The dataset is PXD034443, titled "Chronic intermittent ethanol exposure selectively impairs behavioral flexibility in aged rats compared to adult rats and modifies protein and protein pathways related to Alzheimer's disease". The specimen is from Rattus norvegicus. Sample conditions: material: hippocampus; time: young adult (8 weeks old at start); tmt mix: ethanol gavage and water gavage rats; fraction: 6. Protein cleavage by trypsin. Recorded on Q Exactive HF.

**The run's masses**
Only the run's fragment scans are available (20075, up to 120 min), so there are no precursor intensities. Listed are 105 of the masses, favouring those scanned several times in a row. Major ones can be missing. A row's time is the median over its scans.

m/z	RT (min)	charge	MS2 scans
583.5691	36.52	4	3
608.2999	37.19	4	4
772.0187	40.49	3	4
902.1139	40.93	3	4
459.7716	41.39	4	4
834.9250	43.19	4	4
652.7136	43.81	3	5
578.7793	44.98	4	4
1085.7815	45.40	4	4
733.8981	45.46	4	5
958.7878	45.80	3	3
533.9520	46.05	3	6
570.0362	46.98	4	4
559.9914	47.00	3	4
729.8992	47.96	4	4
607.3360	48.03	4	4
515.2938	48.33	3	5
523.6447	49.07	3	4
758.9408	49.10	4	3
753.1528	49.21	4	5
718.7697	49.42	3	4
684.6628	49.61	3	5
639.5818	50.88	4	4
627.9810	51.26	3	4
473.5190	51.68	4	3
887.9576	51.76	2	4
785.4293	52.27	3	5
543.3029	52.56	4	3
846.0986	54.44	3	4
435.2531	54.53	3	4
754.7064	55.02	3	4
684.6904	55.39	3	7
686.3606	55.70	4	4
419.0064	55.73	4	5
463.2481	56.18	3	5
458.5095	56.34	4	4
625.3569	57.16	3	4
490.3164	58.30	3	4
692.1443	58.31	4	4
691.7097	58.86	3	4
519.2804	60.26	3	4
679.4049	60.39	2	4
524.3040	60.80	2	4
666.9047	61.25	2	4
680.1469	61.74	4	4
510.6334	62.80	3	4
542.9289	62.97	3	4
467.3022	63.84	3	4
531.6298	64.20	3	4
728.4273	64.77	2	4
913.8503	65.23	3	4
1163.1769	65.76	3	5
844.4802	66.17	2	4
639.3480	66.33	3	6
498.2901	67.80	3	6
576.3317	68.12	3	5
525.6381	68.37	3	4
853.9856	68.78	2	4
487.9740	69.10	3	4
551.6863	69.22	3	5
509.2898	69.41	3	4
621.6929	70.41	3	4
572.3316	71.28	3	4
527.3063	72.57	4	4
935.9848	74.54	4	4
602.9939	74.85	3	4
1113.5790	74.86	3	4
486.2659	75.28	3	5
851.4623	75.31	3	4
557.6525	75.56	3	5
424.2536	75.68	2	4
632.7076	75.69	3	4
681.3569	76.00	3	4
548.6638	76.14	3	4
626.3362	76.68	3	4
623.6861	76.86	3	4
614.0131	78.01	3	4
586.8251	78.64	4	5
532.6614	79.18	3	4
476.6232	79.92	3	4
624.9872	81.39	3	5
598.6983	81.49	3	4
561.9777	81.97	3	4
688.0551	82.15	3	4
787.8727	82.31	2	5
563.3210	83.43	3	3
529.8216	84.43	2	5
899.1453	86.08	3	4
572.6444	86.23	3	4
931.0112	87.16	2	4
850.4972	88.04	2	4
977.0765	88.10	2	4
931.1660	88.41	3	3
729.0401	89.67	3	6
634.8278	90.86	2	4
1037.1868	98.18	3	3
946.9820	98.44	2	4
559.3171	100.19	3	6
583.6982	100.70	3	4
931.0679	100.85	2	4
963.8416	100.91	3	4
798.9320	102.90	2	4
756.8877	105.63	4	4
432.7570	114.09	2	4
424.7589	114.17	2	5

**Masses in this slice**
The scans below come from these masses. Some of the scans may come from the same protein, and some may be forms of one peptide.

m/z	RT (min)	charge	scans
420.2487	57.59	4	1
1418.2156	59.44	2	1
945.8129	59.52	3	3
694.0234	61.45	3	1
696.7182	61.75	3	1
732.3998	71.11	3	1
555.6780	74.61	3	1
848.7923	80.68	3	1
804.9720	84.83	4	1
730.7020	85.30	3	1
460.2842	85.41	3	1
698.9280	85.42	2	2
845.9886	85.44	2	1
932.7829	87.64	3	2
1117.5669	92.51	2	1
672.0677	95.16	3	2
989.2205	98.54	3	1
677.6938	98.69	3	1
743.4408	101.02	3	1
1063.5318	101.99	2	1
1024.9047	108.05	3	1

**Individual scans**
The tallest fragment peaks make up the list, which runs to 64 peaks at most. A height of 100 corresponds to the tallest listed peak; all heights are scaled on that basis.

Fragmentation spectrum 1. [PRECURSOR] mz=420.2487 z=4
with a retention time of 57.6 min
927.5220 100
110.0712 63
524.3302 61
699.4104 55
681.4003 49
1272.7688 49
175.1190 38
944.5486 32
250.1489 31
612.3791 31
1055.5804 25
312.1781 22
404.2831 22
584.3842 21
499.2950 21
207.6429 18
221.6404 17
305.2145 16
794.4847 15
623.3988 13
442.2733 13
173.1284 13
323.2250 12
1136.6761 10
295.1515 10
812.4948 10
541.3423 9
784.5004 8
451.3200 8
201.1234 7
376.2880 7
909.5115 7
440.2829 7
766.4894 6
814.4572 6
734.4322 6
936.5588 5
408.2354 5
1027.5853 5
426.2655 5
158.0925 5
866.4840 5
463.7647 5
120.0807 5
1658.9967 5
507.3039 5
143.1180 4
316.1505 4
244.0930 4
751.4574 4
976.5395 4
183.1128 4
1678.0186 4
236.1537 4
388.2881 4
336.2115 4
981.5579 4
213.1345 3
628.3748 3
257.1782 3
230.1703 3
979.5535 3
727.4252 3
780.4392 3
Annotation: 175.1190 [y1+ +R], 312.1781 [y2+ +H], 213.1345 [y3++ +L], 524.3302 [y4+ +V], 623.3988 [y5+ +V], 751.4574 [y6+ +Q], 866.4840 [y7+ +D], 442.2733 [b1+ +(tmtpro)-H], 221.6404 [b1++], 499.2950 [b2+ +G], 250.1489 [b2++], 612.3791 [b3+ +L], 699.4104 [b4+ +S], 812.4948 [b5+ +L], 927.5220 [b6+ +D], 1055.5804 [b7+ +Q], 158.0925 [y1-NH3+], 295.1515 [y2-NH3+], 408.2354 [y3-NH3+], 507.3039 [y4-NH3+], 734.4322 [y6-NH3+], 681.4003 [b4-H2O+], 794.4847 [b5-H2O+], 909.5115 [b6-H2O+], 584.3842 [a3+], 784.5004 [a5+], 1027.5853 [a7+], 173.1284 [int(LS-CO)], 183.1128 [int(LS-H2O)], 201.1234 [int(LS)], 244.0930 [int(DQ)], 316.1505 [int(SLD)], 110.0712 [Imm-H], 305.2145 [intact tag]
Candidate peptides: {"(tmtpro)-HGLSLDQVVLHR": 0.99}
Source protein: Regulator of G-protein signaling 14 (Rgs14, O08773)

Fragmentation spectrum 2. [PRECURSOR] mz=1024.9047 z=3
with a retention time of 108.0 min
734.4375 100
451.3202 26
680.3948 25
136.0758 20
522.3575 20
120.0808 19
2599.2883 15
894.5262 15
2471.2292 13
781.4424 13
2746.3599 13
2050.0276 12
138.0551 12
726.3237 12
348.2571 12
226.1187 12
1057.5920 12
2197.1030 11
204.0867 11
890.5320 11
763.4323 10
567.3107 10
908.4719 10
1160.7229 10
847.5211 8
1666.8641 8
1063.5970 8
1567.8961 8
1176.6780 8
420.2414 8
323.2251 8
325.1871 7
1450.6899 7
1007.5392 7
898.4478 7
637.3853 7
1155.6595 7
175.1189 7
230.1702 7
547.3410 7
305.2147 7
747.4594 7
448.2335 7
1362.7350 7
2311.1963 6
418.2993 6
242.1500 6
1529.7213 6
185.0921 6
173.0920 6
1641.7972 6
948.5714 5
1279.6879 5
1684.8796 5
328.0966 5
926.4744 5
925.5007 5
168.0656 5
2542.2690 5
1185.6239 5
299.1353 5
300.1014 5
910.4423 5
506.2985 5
Annotation: 451.3202 [y1+ +K(tmtpro)], 522.3575 [y2+ +A], 637.3853 [y3+ +D], 734.4375 [y4+ +P], 847.5211 [y5+ +L], 948.5714 [y6+ +T], 1063.5970 [y7+ +D], 1176.6780 [y8+ +L], 242.1500 [b2+ +QL], 925.5007 [b8+], 1684.8796 [b16+], 908.4719 [b8-NH3+], 1007.5392 [b9-NH3+], 1279.6879 [b12-H2O+], 1666.8641 [b16-H2O+], 305.2147 [intact tag]
Candidate peptides: {"QLVDLENLVSSVASQTLVLDTLPDAK(tmtpro)": 0.90}
Source protein: Regulator of G-protein signaling 14 (Rgs14, O08773)

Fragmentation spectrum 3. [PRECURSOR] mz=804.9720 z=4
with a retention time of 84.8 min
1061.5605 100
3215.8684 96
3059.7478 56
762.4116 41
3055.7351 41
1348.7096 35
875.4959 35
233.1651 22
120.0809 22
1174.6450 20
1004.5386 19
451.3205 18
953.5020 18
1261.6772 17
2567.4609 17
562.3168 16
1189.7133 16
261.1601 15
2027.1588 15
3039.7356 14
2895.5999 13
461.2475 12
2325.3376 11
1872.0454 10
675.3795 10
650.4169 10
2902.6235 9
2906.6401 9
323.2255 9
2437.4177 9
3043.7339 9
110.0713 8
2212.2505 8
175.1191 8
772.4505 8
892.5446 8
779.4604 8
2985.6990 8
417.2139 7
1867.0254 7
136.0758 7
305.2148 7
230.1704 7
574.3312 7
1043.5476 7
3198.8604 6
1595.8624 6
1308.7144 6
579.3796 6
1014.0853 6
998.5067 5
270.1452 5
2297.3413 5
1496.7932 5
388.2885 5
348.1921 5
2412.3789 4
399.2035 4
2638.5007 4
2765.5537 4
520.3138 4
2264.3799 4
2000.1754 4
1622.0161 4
Annotation: 451.3205 [y1+ +K(tmtpro)], 579.3796 [y2+ +Q], 650.4169 [y3+ +A], 779.4604 [y4+ +E], 892.5446 [y5+ +L], 1189.7133 [y8+ +PSI], 1622.0161 [y9+ +K(tmtpro)], 2264.3799 [y15+], 953.5020 [b5+], 1308.7144 [b8+ +IIE], 1496.7932 [b10+ +TS], 1595.8624 [b11+ +V], 2212.2505 [b14+ +K(tmtpro)PS], 2325.3376 [b15+ +I], 2567.4609 [b17+ +LE], 2638.5007 [b18+ +A], 2297.3413 [a15+], 136.0758 [Imm-Y], 305.2148 [intact tag]
Candidate peptides: {"(tmtpro)-YDRVDIIETSVK(tmtpro)PSILEAQK(tmtpro)": 0.99}
Source protein: Elongator complex protein 1 (Elp1, Q8VHU4)

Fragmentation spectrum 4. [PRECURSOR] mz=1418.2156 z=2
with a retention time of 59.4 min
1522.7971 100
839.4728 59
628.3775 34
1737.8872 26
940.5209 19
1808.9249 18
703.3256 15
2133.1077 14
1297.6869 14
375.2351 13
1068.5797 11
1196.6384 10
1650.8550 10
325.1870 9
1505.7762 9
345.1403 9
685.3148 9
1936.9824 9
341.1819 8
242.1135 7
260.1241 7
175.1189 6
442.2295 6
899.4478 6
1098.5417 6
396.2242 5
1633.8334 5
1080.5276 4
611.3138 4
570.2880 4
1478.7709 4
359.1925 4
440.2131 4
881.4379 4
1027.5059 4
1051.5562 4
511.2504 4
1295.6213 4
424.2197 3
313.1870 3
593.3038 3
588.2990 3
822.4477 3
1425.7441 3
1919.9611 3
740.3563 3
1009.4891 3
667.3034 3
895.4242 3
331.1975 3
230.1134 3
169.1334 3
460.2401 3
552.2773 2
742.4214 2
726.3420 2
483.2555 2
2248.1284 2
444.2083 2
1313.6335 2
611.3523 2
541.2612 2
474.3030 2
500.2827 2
Annotation: 175.1189 [y1+ +R], 375.2351 [y3+ +SL], 474.3030 [y4+ +V], 628.3775 [y6+ +PG], 742.4214 [y7+ +N], 839.4728 [y8+ +P], 940.5209 [y9+ +T], 1068.5797 [y10+ +Q], 1196.6384 [y11+ +Q], 1297.6869 [y12+ +T], 1425.7441 [y13+ +Q], 1522.7971 [y14+ +P], 1650.8550 [y15+ +Q], 1737.8872 [y16+ +S], 1808.9249 [y17+ +A], 1936.9824 [y18+ +Q], 2133.1077 [y20+ +PV], 2248.1284 [y21+ +D], 260.1241 [b3+ +TGT], 359.1925 [b4+ +V], 460.2401 [b5+ +T], 588.2990 [b6+ +Q], 703.3256 [b7+ +D], 899.4478 [b9+ +PV], 1027.5059 [b10+ +Q], 1098.5417 [b11+ +A], 1313.6335 [b13+ +SQ], 611.3523 [y6-NH3+], 822.4477 [y8-NH3+], 1051.5562 [y10-NH3+], 1505.7762 [y14-NH3+], 1633.8334 [y15-NH3+], 1919.9611 [y18-NH3+], 242.1135 [b3-H2O+], 341.1819 [b4-H2O+], 442.2295 [b5-H2O+], 570.2880 [b6-H2O+], 685.3148 [b7-H2O+], 881.4379 [b9-H2O+], 1009.4891 [b10-H2O+], 1080.5276 [b11-H2O+], 1295.6213 [b13-H2O+], 331.1975 [a4+], 230.1134 [int(TQ)], 325.1870 [int(PVQ)], 345.1403 [int(TQD)], 396.2242 [int(PVQA)], 440.2131 [int(QDPV)], 444.2083 [int(VTQD)], 483.2555 [int(PVQAS)], 552.2773 [int(PNPGVS)], 611.3138 [int(PVQASQ)]
Candidate peptides: {"TGTVTQDPVQASQPQTQQTPNPGVSLR": 0.99}
Source protein: Katanin p80 WD40 repeat-containing subunit B1 (Katnb1, A0A0G2JX20)

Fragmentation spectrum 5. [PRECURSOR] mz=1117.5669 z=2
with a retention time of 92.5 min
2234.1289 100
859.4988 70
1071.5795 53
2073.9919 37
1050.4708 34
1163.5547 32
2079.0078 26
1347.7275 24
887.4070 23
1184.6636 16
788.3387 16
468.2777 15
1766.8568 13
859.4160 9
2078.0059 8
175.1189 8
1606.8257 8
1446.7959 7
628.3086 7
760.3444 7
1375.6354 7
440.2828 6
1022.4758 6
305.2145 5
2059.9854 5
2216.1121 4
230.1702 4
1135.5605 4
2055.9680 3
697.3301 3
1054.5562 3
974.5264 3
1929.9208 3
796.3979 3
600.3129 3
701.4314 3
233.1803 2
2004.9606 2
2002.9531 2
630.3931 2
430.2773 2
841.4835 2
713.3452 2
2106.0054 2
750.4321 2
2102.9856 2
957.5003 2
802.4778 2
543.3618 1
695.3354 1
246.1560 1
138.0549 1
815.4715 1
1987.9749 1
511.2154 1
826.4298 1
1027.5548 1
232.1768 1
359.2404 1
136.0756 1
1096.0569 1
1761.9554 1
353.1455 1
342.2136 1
Annotation: 175.1189 [y1+ +R], 246.1560 [y2+ +A], 359.2404 [y3+ +L], 430.2773 [y4+ +A], 543.3618 [y5+ +L], 630.3931 [y6+ +S], 701.4314 [y7+ +A], 802.4778 [y8+ +T], 859.4988 [y9+ +G], 974.5264 [y10+ +D], 1071.5795 [y11+ +P], 1184.6636 [y12+ +L], 1347.7275 [y13+ +Y], 1446.7959 [y14+ +V], 1606.8257 [y15+ +C(cam)], 1766.8568 [y16+ +C(cam)], 468.2777 [b1+ +(tmtpro)-Y], 628.3086 [b2+ +C(cam)], 788.3387 [b3+ +C(cam)], 887.4070 [b4+ +V], 1050.4708 [b5+ +Y], 1163.5547 [b6+ +L], 1375.6354 [b8+ +PD], 342.2136 [y3-NH3+], 841.4835 [y9-H2O+], 957.5003 [y10-NH3+], 1054.5562 [y11-NH3+], 440.2828 [a1+], 600.3129 [a2+], 760.3444 [a3+], 859.4160 [a4+], 1022.4758 [a5+], 1135.5605 [a6+], 2234.1289 [prec+], 136.0756 [Imm-Y], 305.2145 [intact tag]
Candidate peptides: {"(tmtpro)-YC(cam)C(cam)VYLPDGTASLALAR": 0.99}
Source protein: Regulator of G-protein signaling 14 (Rgs14, O08773)

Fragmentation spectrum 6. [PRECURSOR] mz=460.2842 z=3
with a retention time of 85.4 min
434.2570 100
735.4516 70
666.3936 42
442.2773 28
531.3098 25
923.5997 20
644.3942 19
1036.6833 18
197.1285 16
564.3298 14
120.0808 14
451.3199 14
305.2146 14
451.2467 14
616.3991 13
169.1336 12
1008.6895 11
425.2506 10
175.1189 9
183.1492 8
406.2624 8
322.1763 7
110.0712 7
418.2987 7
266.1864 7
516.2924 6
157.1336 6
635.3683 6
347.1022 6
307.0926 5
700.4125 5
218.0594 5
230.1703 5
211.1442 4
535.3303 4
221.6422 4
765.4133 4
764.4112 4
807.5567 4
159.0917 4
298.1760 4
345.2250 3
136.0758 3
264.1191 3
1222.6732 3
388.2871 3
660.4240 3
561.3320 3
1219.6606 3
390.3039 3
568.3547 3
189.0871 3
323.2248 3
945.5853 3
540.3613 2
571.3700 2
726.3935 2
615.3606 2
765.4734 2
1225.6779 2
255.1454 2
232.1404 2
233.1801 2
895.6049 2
Annotation: 175.1189 [y1+ +R], 232.1404 [y2+ +G], 345.2250 [y3+ +L], 442.2773 [y4+ +P], 221.6422 [y4++], 735.4516 [y7+ +PT(-h2o)L], 945.5853 [y9+ +PL], 434.2570 [b1+ +(tmtpro)-E], 531.3098 [b2+ +P], 644.3942 [b3+ +L], 425.2506 [y4-NH3+], 406.2624 [a1+], 616.3991 [a3+], 169.1336 [int(T(-h2o)L-CO)], 183.1492 [int(PL-CO)], 197.1285 [int(T(-h2o)L)], 211.1442 [int(PL)], 305.2146 [intact tag]
Candidate peptides: {"(tmtpro)-EPLPT(-h2o)LPLGR": 0.85}
Source protein: Serine protease HTRA2, mitochondrial (Htra2, F7FLZ6)

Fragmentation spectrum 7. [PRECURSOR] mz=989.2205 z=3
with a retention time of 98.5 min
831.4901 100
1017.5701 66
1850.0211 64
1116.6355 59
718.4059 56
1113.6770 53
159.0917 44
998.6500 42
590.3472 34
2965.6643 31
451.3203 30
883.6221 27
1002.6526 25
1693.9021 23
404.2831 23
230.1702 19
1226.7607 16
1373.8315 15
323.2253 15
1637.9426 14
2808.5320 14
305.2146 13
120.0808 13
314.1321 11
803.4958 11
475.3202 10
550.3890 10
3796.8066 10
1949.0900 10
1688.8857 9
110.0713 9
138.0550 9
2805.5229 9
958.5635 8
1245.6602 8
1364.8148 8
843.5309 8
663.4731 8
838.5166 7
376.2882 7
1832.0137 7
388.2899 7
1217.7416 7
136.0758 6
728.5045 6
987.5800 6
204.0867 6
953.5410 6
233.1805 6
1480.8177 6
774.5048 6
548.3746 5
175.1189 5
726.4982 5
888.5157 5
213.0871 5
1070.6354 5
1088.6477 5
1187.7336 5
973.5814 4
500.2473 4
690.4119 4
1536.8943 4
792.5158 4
Annotation: 451.3203 [y1+ +K(tmtpro)], 883.6221 [y2+ +K(tmtpro)], 998.6500 [y3+ +D], 1113.6770 [y4+ +N(deam)], 1226.7607 [y5+ +L], 1373.8315 [y6+ +F], 1536.8943 [y7+ +Y], 1637.9426 [y8+ +T], 1850.0211 [y10+ +PD], 1949.0900 [y11+ +V], 404.2831 [b1+ +(tmtpro)-V], 475.3202 [b2+ +A], 590.3472 [b3+ +D], 718.4059 [b4+ +Q], 831.4901 [b5+ +L], 1017.5701 [b6+ +W], 1116.6355 [b7+ +V], 1832.0137 [y10-H2O+], 376.2882 [a1+], 690.4119 [a4+], 803.4958 [a5+], 1088.6477 [a7+], 2965.6643 [prec+], 213.0871 [int(PD)], 314.1321 [int(PDT)], 120.0808 [Imm-F], 136.0758 [Imm-Y], 159.0917 [Imm-W], 305.2146 [intact tag]
Candidate peptides: {"(tmtpro)-VADQLWVPDTYFLN(deam)DK(tmtpro)K(tmtpro)": 0.99}
Source protein: Gamma-aminobutyric acid receptor subunit beta-1 (Gabrb1, P15431) (or a close relative)

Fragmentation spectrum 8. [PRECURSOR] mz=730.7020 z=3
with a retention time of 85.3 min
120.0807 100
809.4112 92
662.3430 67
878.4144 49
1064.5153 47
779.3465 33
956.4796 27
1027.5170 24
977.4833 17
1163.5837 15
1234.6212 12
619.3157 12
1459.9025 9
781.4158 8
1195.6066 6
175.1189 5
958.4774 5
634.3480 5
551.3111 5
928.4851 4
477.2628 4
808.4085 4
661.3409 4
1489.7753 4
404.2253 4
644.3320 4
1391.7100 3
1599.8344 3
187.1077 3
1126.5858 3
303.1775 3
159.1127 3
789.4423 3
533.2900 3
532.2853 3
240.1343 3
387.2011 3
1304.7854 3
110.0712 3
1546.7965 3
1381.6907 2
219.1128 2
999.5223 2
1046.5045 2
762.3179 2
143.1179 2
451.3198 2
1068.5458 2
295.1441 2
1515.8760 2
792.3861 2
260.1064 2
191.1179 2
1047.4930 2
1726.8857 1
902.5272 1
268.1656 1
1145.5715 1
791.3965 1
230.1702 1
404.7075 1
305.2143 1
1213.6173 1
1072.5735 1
Annotation: 175.1189 [y1+ +R], 303.1775 [y3+ +GA], 404.2253 [y4+ +T], 532.2853 [y5+ +Q], 619.3157 [y6+ +S], 779.3465 [y7+ +C(cam)], 878.4144 [y8+ +V], 977.4833 [y9+ +V], 1064.5153 [y10+ +S], 1163.5837 [y11+ +V], 1234.6212 [y12+ +A], 1381.6907 [y13+ +F], 477.2628 [b2+ +(tmtpro)-GD], 662.3430 [b4+ +GQ], 809.4112 [b5+ +F], 956.4796 [b6+ +F], 1027.5170 [b7+ +A], 1126.5858 [b8+ +V], 1213.6173 [b9+ +S], 387.2011 [y4-NH3+], 762.3179 [y7-NH3+], 1046.5045 [y10-H2O+], 1047.4930 [y10-NH3+], 1145.5715 [y11-H2O+], 644.3320 [b4-H2O+], 791.3965 [b5-H2O+], 792.3861 [b5-NH3+], 1195.6066 [b9-H2O+], 634.3480 [a4+], 781.4158 [a5+], 928.4851 [a6+], 999.5223 [a7+], 159.1127 [int(VS-CO)], 187.1077 [int(VS)], 191.1179 [int(FA-CO)], 219.1128 [int(FA)], 260.1064 [int(VC(cam))], 295.1441 [int(FF)], 120.0807 [Imm-F], 305.2143 [intact tag]
Candidate peptides: {"(tmtpro)-GDGQFFAVSVVC(cam)SQTGAR": 0.99}
Source protein: Elongator complex protein 1 (Elp1, Q8VHU4)

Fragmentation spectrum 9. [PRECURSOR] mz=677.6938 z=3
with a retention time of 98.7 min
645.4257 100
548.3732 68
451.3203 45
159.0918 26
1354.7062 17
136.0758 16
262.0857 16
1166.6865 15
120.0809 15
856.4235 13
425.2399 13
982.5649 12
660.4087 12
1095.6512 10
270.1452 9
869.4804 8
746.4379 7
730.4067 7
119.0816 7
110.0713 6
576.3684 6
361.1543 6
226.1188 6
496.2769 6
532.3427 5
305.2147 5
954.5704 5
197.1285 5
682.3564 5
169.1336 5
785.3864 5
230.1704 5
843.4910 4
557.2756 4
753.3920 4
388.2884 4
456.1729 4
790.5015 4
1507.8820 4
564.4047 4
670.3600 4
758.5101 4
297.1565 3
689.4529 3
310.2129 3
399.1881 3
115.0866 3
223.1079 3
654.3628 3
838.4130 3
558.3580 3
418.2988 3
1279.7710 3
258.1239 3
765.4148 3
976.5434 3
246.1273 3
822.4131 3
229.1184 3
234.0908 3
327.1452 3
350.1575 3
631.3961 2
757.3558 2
Annotation: 451.3203 [y1+ +K(tmtpro)], 548.3732 [y2+ +P], 645.4257 [y3+ +P], 758.5101 [y4+ +L], 262.0857 [b2+ +TC(cam)], 361.1543 [b3+ +V], 557.2756 [b5+ +PV], 670.3600 [b6+ +L], 785.3864 [b7+ +D], 856.4235 [b8+ +A], 838.4130 [b8-H2O+], 234.0908 [a2+], 169.1336 [int(VP-CO)], 197.1285 [int(VP)], 229.1184 [int(LD)], 258.1239 [int(AW)], 310.2129 [int(PVL)], 425.2399 [int(PVLD)], 496.2769 [int(PVLDA)], 682.3564 [int(PVLDAW)], 159.0918 [Imm-W], 305.2147 [intact tag]
Candidate peptides: {"TC(cam)VPVLDAWAC(cam)LPPK(tmtpro)": 0.99}
Source protein: Elongator complex protein 1 (Elp1, Q8VHU4)

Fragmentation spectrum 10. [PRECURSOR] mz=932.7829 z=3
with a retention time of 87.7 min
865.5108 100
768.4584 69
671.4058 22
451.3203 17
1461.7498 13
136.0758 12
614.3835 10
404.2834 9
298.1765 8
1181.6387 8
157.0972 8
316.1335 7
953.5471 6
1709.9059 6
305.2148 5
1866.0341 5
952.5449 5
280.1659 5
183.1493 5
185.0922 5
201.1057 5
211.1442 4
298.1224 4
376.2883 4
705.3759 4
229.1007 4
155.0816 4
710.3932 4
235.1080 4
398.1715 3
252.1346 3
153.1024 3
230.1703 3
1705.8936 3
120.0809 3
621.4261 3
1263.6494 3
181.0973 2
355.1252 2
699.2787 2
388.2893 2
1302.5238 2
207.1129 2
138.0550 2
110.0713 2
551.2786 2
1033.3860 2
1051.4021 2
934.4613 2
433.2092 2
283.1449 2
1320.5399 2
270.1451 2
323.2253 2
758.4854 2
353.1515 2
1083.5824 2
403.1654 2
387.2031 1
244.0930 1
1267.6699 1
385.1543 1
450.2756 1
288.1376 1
Annotation: 451.3203 [y1+ +K(tmtpro)], 614.3835 [y2+ +Y], 671.4058 [y3+ +G], 768.4584 [y4+ +P], 865.5108 [y5+ +P], 952.5449 [y6+ +S], 1083.5824 [y7+ +M], 1267.6699 [y9+ +SP], 235.1080 [b2+ +YA], 398.1715 [b3+ +Y], 699.2787 [b6-NH3+], 207.1129 [a2+], 155.0816 [int(PG)], 157.0972 [int(SP-CO)], 183.1493 [int(PL-CO)], 185.0922 [int(SP)], 201.1057 [int(PM-CO)], 211.1442 [int(PL)], 229.1007 [int(PM)], 252.1346 [int(PPG)], 270.1451 [int(PTA)], 280.1659 [int(PLS-H2O)], 298.1224 [int(SPM-H2O)], 298.1765 [int(PLS)], 316.1335 [int(SPM)], 403.1654 [int(SPMS)], 120.0809 [Imm-F], 136.0758 [Imm-Y], 305.2148 [intact tag]
Candidate peptides: {"YAYFNGC(cam)SSPTAPLSPMSPPGYK(tmtpro)": 0.90}
Source protein: Gap junction alpha-1 protein (Gja1, P08050)

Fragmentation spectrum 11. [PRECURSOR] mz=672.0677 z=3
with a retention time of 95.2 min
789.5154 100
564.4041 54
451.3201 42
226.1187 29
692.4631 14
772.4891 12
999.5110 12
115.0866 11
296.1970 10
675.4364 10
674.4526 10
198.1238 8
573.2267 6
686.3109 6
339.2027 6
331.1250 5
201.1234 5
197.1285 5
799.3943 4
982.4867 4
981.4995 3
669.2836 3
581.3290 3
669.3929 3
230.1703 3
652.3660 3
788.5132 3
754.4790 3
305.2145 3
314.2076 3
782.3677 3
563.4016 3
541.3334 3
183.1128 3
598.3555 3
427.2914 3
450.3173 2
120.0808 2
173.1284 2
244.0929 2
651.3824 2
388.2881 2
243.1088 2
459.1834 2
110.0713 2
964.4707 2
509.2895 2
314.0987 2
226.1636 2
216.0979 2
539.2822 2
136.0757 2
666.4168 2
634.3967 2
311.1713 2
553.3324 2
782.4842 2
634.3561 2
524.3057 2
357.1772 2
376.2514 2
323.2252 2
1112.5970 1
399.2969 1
Annotation: 451.3201 [y1+ +K(tmtpro)], 226.1636 [y1++], 564.4041 [y2+ +L], 692.4631 [y3+ +Q], 789.5154 [y4+ +P], 201.1234 [b2+ +VT], 314.2076 [b3+ +I], 427.2914 [b4+ +L], 541.3334 [b5+ +N], 598.3555 [b6+ +G], 669.3929 [b7+ +A], 999.5110 [b10+ +SQD], 1112.5970 [b11+ +L], 674.4526 [y3-H2O+], 675.4364 [y3-NH3+], 772.4891 [y4-NH3+], 183.1128 [b2-H2O+], 296.1970 [b3-H2O+], 524.3057 [b5-NH3+], 581.3290 [b6-NH3+], 651.3824 [b7-H2O+], 652.3660 [b7-NH3+], 981.4995 [b10-H2O+], 982.4867 [b10-NH3+], 173.1284 [a2+], 399.2969 [a4+], 198.1238 [int(PQ-CO)], 216.0979 [int(SQ)], 226.1187 [int(PQ)], 243.1088 [int(NGA)], 244.0929 [int(QD)], 331.1250 [int(SQD)], 339.2027 [int(IPQ)], 357.1772 [int(QDL)], 305.2145 [intact tag]
Candidate peptides: {"VTILNGASQDLIPQLK(tmtpro)": 0.99}
Source protein: Catechol O-methyltransferase (Comt, P22734)

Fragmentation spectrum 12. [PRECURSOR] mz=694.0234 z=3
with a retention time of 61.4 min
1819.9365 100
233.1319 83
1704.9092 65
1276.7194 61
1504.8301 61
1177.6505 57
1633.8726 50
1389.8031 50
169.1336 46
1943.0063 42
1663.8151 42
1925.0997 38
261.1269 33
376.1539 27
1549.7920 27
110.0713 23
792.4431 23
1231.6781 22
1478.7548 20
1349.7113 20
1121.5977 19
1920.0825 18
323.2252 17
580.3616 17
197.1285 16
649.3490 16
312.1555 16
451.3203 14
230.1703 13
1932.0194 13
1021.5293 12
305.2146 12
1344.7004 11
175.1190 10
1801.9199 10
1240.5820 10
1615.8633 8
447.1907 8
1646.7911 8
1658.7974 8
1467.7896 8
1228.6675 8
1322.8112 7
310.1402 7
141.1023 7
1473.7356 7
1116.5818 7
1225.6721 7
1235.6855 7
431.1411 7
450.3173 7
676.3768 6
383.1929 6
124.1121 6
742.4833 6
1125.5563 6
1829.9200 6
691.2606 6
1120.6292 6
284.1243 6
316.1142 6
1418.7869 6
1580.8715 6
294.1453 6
Annotation: 451.3203 [y1+ +K(tmtpro)], 580.3616 [y2+ +E], 792.4431 [y4+ +PD], 1120.6292 [y7+ +TAR], 1177.6505 [y8+ +G], 1276.7194 [y9+ +V], 1389.8031 [y10+ +I], 1504.8301 [y11+ +D], 1633.8726 [y12+ +E], 1704.9092 [y13+ +A], 1819.9365 [y14+ +D], 261.1269 [b2+ +M(ox)L], 376.1539 [b3+ +D], 447.1907 [b4+ +A], 691.2606 [b6+ +ED], 1615.8633 [y12-H2O+], 1801.9199 [y14-H2O+], 197.1285 [b2-CH4SO+], 312.1555 [b3-CH4SO+], 383.1929 [b4-CH4SO+], 233.1319 [a2+], 316.1142 [int(DAE)], 431.1411 [int(DAED)], 305.2146 [intact tag]
Candidate peptides: {"M(ox)LDAEDIVGTARPDEK(tmtpro)": 0.99}
Source protein: Alpha-actinin-1 (Actn1, Q9Z1P2)

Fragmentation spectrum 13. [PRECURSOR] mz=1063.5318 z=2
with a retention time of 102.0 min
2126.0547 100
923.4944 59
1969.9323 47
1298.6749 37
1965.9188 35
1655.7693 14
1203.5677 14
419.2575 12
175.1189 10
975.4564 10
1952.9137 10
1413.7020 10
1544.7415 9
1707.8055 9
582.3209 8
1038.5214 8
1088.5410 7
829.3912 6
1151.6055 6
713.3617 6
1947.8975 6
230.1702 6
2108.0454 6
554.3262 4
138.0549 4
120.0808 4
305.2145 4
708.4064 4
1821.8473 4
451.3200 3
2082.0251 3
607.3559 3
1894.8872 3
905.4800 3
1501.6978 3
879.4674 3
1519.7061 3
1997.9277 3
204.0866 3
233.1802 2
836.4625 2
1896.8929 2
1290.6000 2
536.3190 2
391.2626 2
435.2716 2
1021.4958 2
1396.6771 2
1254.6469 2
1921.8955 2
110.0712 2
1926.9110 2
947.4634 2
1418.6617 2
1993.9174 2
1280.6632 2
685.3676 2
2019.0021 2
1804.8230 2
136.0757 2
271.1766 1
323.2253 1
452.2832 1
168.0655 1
Annotation: 175.1189 [y1+ +R], 435.2716 [y3+ +FI], 536.3190 [y4+ +T], 607.3559 [y5+ +A], 708.4064 [y6+ +T], 836.4625 [y7+ +Q], 923.4944 [y8+ +S], 1038.5214 [y9+ +D], 1151.6055 [y10+ +L], 1298.6749 [y11+ +F], 1413.7020 [y12+ +D], 1544.7415 [y13+ +M], 1707.8055 [y14+ +Y], 419.2575 [b1+ +(tmtpro)-N], 582.3209 [b2+ +Y], 713.3617 [b3+ +M], 975.4564 [b5+ +DF], 1088.5410 [b6+ +L], 1203.5677 [b7+ +D], 1290.6000 [b8+ +S], 1418.6617 [b9+ +Q], 1519.7061 [b10+ +T], 271.1766 [y2-NH3+], 905.4800 [y8-H2O+], 1021.4958 [y9-NH3+], 1280.6632 [y11-H2O+], 1396.6771 [y12-NH3+], 1501.6978 [b10-H2O+], 1821.8473 [b13-NH3+], 391.2626 [a1+], 554.3262 [a2+], 685.3676 [a3+], 947.4634 [a5+], 2126.0547 [prec+], 120.0808 [Imm-F], 136.0757 [Imm-Y], 305.2145 [intact tag]
Candidate peptides: {"(tmtpro)-NYMDFLDSQTATFIR": 0.99}
Source protein: Elongator complex protein 1 (Elp1, Q8VHU4)

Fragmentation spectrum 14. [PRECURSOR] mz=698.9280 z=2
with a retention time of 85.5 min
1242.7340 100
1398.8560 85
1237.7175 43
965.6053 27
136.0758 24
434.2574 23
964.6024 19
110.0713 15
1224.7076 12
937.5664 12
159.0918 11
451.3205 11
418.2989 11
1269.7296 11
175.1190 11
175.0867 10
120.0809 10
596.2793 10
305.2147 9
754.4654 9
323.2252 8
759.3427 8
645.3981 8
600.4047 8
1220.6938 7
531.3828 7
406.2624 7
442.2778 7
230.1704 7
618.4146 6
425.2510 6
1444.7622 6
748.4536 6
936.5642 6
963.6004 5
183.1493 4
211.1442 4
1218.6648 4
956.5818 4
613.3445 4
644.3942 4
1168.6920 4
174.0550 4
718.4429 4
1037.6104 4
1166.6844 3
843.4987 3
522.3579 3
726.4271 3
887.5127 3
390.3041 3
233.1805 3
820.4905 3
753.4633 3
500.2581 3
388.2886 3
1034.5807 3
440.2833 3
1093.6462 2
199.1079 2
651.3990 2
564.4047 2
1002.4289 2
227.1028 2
Relative to scan 6, the neutral mass is about 18.01 Da heavier. Recurring here: that scan's b1+, b3+, y1+ and y4+. Shifted by that mass: scan 6's y7+ to 753.4633, y9+ to 963.6004.
Annotation: 175.1190 [y1+ +R], 442.2778 [y4+ +PLG], 753.4633 [y7+ +PTL], 963.6004 [y9+ +PL], 434.2574 [b1+ +(tmtpro)-E], 644.3942 [b3+ +PL], 425.2510 [y4-NH3+], 937.5664 [b6-H2O+], 406.2624 [a1+], 305.2147 [intact tag]
Candidate peptides: {"(tmtpro)-EPLPTLPLGR": 0.90}
Source protein: Serine protease HTRA2, mitochondrial (Htra2, F7FLZ6)

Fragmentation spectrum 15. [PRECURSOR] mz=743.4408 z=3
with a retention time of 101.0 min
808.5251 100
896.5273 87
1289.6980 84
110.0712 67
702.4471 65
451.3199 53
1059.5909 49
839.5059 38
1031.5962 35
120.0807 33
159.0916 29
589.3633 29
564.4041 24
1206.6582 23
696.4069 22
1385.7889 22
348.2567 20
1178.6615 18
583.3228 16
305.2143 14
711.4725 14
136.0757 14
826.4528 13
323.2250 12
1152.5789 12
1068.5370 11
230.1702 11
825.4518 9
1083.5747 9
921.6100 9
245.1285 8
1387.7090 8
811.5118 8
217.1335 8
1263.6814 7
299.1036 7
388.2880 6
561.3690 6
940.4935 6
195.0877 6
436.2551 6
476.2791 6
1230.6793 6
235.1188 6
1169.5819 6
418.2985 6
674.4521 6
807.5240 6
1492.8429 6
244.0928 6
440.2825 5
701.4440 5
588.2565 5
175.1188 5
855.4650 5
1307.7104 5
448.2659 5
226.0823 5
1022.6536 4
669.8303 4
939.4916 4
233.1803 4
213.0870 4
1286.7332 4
Annotation: 451.3199 [y1+ +K(tmtpro)], 564.4041 [y2+ +L], 711.4725 [y3+ +F], 808.5251 [y4+ +P], 921.6100 [y5+ +L], 1022.6536 [y6+ +T], 476.2791 [b2+ +(tmtpro)-NG], 589.3633 [b3+ +L], 702.4471 [b4+ +L], 839.5059 [b5+ +H], 896.5273 [b6+ +G], 1059.5909 [b7+ +Y], 1206.6582 [b8+ +F], 1307.7104 [b9+ +T], 1289.6980 [b9-H2O+], 561.3690 [a3+], 674.4521 [a4+], 811.5118 [a5+], 1031.5962 [a7+], 1178.6615 [a8+], 195.0877 [int(HG)], 217.1335 [int(PF-CO)], 245.1285 [int(PF)], 110.0712 [Imm-H], 120.0807 [Imm-F], 136.0757 [Imm-Y], 305.2143 [intact tag]
Candidate peptides: {"(tmtpro)-NGLLHGYFTLPFLK(tmtpro)": 0.99}
Source protein: Elongator complex protein 1 (Elp1, Q8VHU4)

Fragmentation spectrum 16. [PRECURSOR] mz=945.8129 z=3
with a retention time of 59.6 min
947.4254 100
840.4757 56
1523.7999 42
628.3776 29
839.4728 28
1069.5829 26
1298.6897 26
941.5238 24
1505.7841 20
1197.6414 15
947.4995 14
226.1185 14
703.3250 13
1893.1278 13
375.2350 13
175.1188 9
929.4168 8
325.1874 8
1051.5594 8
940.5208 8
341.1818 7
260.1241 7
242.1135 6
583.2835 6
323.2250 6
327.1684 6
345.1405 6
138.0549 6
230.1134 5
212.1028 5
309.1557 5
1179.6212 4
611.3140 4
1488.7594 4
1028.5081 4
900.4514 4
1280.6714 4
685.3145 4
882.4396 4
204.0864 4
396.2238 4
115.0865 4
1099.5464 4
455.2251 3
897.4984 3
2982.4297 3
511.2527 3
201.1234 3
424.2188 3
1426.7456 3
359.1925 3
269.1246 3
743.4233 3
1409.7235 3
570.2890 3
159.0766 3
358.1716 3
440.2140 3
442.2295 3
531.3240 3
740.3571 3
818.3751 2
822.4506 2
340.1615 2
The same neutral mass as scan 4, in a different charge state and at about the same time. Shared peaks include that scan's b3+, b4+, b7+, y1+, y3+, y6+, y8+ and y9+.
Annotation: 175.1188 [y1+ +R], 375.2350 [y3+ +SL], 531.3240 [y5+ +GV], 628.3776 [y6+ +P], 839.4728 [y8+ +PN], 940.5208 [y9+ +T], 159.0766 [b2+ +TG], 260.1241 [b3+ +T], 359.1925 [b4+ +V], 703.3250 [b7+ +TQD], 822.4506 [y8-NH3+], 1051.5594 [y10-NH3+], 1179.6212 [y11-NH3+], 242.1135 [b3-H2O+], 341.1818 [b4-H2O+], 442.2295 [b5-H2O+], 570.2890 [b6-H2O+], 685.3145 [b7-H2O+], 269.1246 [int(NPG)], 309.1557 [int(PNP)], 325.1874 [int(PVQ)], 327.1684 [int(PQT)], 340.1615 [int(QTQ-H2O)], 345.1405 [int(TQD)], 358.1716 [int(QTQ)], 396.2238 [int(PVQA)], 440.2140 [int(QDPV)], 455.2251 [int(QPQT)], 583.2835 [int(PQTQQ)], 611.3140 [int(PVQASQ)]
Candidate peptides: {"TGTVTQDPVQASQPQTQQTPNPGVSLR": 0.90}
Source protein: Katanin p80 WD40 repeat-containing subunit B1 (Katnb1, A0A0G2JX20)

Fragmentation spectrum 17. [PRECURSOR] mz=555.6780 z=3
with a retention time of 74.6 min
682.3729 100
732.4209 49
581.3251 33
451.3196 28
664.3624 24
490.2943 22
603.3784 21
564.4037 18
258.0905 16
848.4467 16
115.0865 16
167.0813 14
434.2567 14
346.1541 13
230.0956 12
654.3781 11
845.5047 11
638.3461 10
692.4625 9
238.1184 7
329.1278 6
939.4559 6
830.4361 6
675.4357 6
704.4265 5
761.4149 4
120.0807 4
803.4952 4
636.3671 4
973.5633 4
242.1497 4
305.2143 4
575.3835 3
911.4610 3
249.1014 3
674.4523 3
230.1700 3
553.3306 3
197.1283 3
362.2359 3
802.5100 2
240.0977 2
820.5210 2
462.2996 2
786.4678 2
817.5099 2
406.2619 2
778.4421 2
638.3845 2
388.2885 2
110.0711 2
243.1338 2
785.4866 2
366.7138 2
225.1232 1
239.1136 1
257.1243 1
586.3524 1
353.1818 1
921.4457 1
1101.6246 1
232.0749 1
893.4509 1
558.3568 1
Annotation: 451.3196 [y1+ +K(tmtpro)], 564.4037 [y2+ +L], 692.4625 [y3+ +Q], 820.5210 [y4+ +Q], 362.2359 [b1+ +(tmtpro)-G], 490.2943 [b2+ +Q], 603.3784 [b3+ +L], 732.4209 [b4+ +E], 845.5047 [b5+ +L], 973.5633 [b6+ +Q], 1101.6246 [b7+ +Q], 674.4523 [y3-H2O+], 675.4357 [y3-NH3+], 802.5100 [y4-H2O+], 803.4952 [y4-NH3+], 586.3524 [b3-NH3+], 462.2996 [a2+], 575.3835 [a3+], 704.4265 [a4+], 817.5099 [a5+], 305.2143 [intact tag]
Candidate peptides: {"(tmtpro)-GQLELQQLK(tmtpro)": 0.99}
Source protein: Breast cancer anti-estrogen resistance protein 1 (Bcar1, Q63767)

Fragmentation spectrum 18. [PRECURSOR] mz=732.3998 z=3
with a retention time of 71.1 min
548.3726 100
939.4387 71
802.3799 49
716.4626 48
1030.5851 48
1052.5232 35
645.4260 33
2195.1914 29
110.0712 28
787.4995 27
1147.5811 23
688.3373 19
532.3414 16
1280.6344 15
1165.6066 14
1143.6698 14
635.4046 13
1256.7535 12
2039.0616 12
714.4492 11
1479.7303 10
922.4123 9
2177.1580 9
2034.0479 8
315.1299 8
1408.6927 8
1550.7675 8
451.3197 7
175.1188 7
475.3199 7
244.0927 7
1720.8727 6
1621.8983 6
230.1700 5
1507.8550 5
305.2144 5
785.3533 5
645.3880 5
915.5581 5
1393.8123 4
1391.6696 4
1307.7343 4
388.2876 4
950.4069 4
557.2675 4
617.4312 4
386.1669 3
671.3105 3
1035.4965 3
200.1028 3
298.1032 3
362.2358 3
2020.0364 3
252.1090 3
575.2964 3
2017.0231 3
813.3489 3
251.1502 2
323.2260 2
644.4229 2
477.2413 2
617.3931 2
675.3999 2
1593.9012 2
Annotation: 175.1188 [y1+ +R], 477.2413 [y4+ +SSQ], 688.3373 [y6+ +NP], 802.3799 [y7+ +N], 939.4387 [y8+ +H], 1052.5232 [y9+ +L], 1165.6066 [y10+ +I], 1280.6344 [y11+ +D], 1408.6927 [y12+ +Q], 1479.7303 [y13+ +A], 1550.7675 [y14+ +A], 1720.8727 [y16+ +GL], 362.2358 [b1+ +(tmtpro)-G], 475.3199 [b2+ +I], 532.3414 [b3+ +G], 645.4260 [b4+ +L], 716.4626 [b5+ +A], 787.4995 [b6+ +A], 915.5581 [b7+ +Q], 1030.5851 [b8+ +D], 1143.6698 [b9+ +I], 1256.7535 [b10+ +L], 1393.8123 [b11+ +H], 1507.8550 [b12+ +N], 1621.8983 [b13+ +N], 557.2675 [y5-NH3+], 671.3105 [y6-NH3+], 785.3533 [y7-NH3+], 922.4123 [y8-NH3+], 1035.4965 [y9-NH3+], 1391.6696 [y12-NH3+], 617.4312 [a4+], 1593.9012 [a13+], 2195.1914 [prec+], 200.1028 [int(AQ)], 244.0927 [int(QD)], 251.1502 [int(LH)], 252.1090 [int(HN)], 315.1299 [int(AQD)], 386.1669 [int(AAQD)], 110.0712 [Imm-H], 305.2144 [intact tag]
Candidate peptides: {"(tmtpro)-GIGLAAQDILHNNPSSQR": 0.99}
Source protein: NIPA magnesium transporter 1 (Nipa1, A0ABK0LT49)

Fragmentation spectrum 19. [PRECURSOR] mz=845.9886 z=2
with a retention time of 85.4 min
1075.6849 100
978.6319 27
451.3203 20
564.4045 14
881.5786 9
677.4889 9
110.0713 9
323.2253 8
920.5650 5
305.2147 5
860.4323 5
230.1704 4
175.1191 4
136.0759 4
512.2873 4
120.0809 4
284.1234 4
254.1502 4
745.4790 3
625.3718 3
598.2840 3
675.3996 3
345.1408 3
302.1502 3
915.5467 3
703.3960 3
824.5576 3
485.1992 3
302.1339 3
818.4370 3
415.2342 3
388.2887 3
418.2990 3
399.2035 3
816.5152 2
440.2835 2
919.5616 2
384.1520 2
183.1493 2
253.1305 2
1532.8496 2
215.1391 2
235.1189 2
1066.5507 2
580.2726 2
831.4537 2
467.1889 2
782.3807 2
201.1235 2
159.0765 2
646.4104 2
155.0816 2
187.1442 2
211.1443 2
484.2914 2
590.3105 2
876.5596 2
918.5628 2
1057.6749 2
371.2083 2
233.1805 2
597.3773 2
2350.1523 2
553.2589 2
Annotation: 451.3203 [y1+ +K(tmtpro)], 564.4045 [y2+ +L], 677.4889 [y3+ +L], 824.5576 [y4+ +F], 881.5786 [y5+ +G], 978.6319 [y6+ +P], 1075.6849 [y7+ +P], 215.1391 [b2+ +LT], 254.1502 [b3-H2O+], 598.2840 [b7-H2O+], 187.1442 [a2+], 155.0816 [int(PG)], 159.0765 [int(TG)], 302.1502 [int(PGF)], 345.1408 [int(TGAD)], 399.2035 [int(PPGF)], 415.2342 [int(PGFL)], 512.2873 [int(PPGFL)], 625.3718 [int(PPGFLL)], 120.0809 [Imm-F], 305.2147 [intact tag]
Candidate peptides: {"LTGADGTPPGFLLK(tmtpro)": 0.99}
Source protein: Mitochondrial 2-oxoglutarate/malate carrier protein (Slc25a11, A6HG73)

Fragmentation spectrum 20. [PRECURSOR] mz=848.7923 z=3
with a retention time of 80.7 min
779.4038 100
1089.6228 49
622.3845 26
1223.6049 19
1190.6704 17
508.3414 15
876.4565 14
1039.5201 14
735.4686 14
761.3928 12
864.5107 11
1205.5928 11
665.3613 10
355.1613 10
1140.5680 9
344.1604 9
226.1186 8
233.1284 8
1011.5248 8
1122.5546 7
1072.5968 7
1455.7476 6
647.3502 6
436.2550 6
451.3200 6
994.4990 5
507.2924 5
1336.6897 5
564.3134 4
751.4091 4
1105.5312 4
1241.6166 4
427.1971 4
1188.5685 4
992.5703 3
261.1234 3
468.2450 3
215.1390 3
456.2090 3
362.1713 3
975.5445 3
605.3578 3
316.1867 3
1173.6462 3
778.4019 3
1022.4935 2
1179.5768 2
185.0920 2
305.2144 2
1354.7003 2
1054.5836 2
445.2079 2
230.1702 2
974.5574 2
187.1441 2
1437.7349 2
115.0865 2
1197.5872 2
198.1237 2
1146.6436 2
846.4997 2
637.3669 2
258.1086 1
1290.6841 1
Annotation: 451.3200 [y1+ +K(tmtpro)], 508.3414 [y2+ +G], 622.3845 [y3+ +N], 735.4686 [y4+ +I], 864.5107 [y5+ +E], 992.5703 [y6+ +Q], 1089.6228 [y7+ +P], 1190.6704 [y8+ +T], 436.2550 [b1+ +(tmtpro)-M], 507.2924 [b2+ +A], 564.3134 [b3+ +G], 665.3613 [b4+ +T], 779.4038 [b5+ +N], 876.4565 [b6+ +P], 1039.5201 [b7+ +Y], 1140.5680 [b8+ +T], 1241.6166 [b9+ +T], 1354.7003 [b10+ +I], 1455.7476 [b11+ +T], 605.3578 [y3-NH3+], 846.4997 [y5-H2O+], 974.5574 [y6-H2O+], 975.5445 [y6-NH3+], 1072.5968 [y7-NH3+], 1173.6462 [y8-NH3+], 647.3502 [b4-H2O+], 761.3928 [b5-H2O+], 1022.4935 [b7-NH3+], 1122.5546 [b8-H2O+], 1223.6049 [b9-H2O+], 1336.6897 [b10-H2O+], 1437.7349 [b11-H2O+], 637.3669 [a4+], 751.4091 [a5+], 1011.5248 [a7+], 187.1441 [int(TI-CO)], 198.1237 [int(PQ-CO)], 215.1390 [int(TI)], 226.1186 [int(PQ)], 233.1284 [int(PY-CO)], 258.1086 [int(QE)], 261.1234 [int(PY)], 316.1867 [int(TTI)], 344.1604 [int(PYT-H2O)], 355.1613 [int(PQE)], 362.1713 [int(PYT)], 456.2090 [int(TPQE)], 468.2450 [int(PQEI)], 305.2144 [intact tag]
Candidate peptides: {"(tmtpro)-MAGTNPYTTITPQEINGK(tmtpro)": 0.99}
Source protein: Alpha-actinin-1 (Actn1, Q9Z1P2)

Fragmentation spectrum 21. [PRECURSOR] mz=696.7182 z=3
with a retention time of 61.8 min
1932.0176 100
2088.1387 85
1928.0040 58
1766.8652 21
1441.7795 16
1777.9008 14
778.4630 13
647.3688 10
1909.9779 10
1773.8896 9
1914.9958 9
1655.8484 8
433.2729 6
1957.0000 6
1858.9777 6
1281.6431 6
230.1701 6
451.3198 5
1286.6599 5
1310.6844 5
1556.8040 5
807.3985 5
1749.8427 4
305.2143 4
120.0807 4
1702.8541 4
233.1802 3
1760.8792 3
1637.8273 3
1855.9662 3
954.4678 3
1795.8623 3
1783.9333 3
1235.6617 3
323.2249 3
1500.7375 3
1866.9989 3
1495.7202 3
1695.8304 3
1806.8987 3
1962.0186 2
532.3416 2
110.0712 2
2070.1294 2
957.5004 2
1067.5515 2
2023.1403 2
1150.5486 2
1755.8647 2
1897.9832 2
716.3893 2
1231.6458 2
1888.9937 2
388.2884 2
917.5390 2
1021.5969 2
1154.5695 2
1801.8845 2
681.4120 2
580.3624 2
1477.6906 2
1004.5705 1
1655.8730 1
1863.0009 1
Annotation: 451.3198 [y1+ +K(tmtpro)], 580.3624 [y2+ +E], 681.4120 [y3+ +T], 778.4630 [y4+ +P], 1021.5969 [y6+ +SR], 1441.7795 [y9+ +C(cam)FL], 1556.8040 [y10+ +D], 1655.8730 [y11+ +V], 433.2729 [b1+ +(tmtpro)-Q], 532.3416 [b2+ +V], 647.3688 [b3+ +D], 807.3985 [b4+ +C(cam)], 954.4678 [b5+ +F], 1067.5515 [b6+ +L], 1310.6844 [b8+ +SR], 1637.8273 [b11+ +PTE], 917.5390 [y5-NH3+], 1004.5705 [y6-NH3+], 2088.1387 [prec+], 120.0807 [Imm-F], 305.2143 [intact tag]
Candidate peptides: {"(tmtpro)-QVDC(cam)FLSRPTEK(tmtpro)": 0.99}
Source protein: Gap junction alpha-1 protein (Gja1, P08050)

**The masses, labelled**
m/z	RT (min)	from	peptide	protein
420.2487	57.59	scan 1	(tmtpro)-HGLSLDQVVLHR	Rgs14
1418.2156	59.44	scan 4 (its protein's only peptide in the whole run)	TGTVTQDPVQASQPQTQQTPNPGVSLR	Katnb1 (rests on one peptide)
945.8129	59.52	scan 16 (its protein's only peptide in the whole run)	TGTVTQDPVQASQPQTQQTPNPGVSLR	Katnb1 (rests on one peptide)
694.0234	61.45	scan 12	M(ox)LDAEDIVGTARPDEK(tmtpro)	Actn1
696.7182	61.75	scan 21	(tmtpro)-QVDC(cam)FLSRPTEK(tmtpro)	Gja1
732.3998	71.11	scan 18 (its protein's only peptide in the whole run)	(tmtpro)-GIGLAAQDILHNNPSSQR	Nipa1 (rests on one peptide)
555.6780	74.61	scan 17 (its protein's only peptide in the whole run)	(tmtpro)-GQLELQQLK(tmtpro)	Bcar1 (rests on one peptide)
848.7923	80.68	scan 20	(tmtpro)-MAGTNPYTTITPQEINGK(tmtpro)	Actn1
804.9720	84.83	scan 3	(tmtpro)-YDRVDIIETSVK(tmtpro)PSILEAQK(tmtpro)	Elp1
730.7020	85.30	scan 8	(tmtpro)-GDGQFFAVSVVC(cam)SQTGAR	Elp1
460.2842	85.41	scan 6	(tmtpro)-EPLPT(-h2o)LPLGR	Htra2
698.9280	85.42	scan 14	(tmtpro)-EPLPTLPLGR	Htra2
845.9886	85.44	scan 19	LTGADGTPPGFLLK(tmtpro)	Slc25a11
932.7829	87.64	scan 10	YAYFNGC(cam)SSPTAPLSPMSPPGYK(tmtpro)	Gja1
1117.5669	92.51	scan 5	(tmtpro)-YC(cam)C(cam)VYLPDGTASLALAR	Rgs14
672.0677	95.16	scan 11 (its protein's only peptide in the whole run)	VTILNGASQDLIPQLK(tmtpro)	Comt (rests on one peptide)
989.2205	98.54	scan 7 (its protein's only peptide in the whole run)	(tmtpro)-VADQLWVPDTYFLN(deam)DK(tmtpro)K(tmtpro)	Gabrb1 (or a close relative) (rests on one peptide)
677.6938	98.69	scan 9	TC(cam)VPVLDAWAC(cam)LPPK(tmtpro)	Elp1
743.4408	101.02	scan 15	(tmtpro)-NGLLHGYFTLPFLK(tmtpro)	Elp1
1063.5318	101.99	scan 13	(tmtpro)-NYMDFLDSQTATFIR	Elp1
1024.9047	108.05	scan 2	QLVDLENLVSSVASQTLVLDTLPDAK(tmtpro)	Rgs14

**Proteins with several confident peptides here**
- Scans 1, 2 and 5: 3 peptides of Regulator of G-protein signaling 14 (Rgs14, O08773). These scans cover residues 301-317, 406-417 and 422-447 of its 544 residues.
- Scans 3, 8, 9, 13 and 15: 5 peptides of Elongator complex protein 1 (Elp1, Q8VHU4). These scans cover residues 202-219, 271-284, 1098-1132 and 1304-1318 of its 1331 residues.
- Scans 10 and 21: 2 peptides of Gap junction alpha-1 protein (Gja1, P08050). These scans cover residues 195-206 and 265-287 of its 382 residues.
- Scans 12 and 20: 2 peptides of Alpha-actinin-1 (Actn1, Q9Z1P2). These scans cover residues 221-236 and 586-603 of its 892 residues.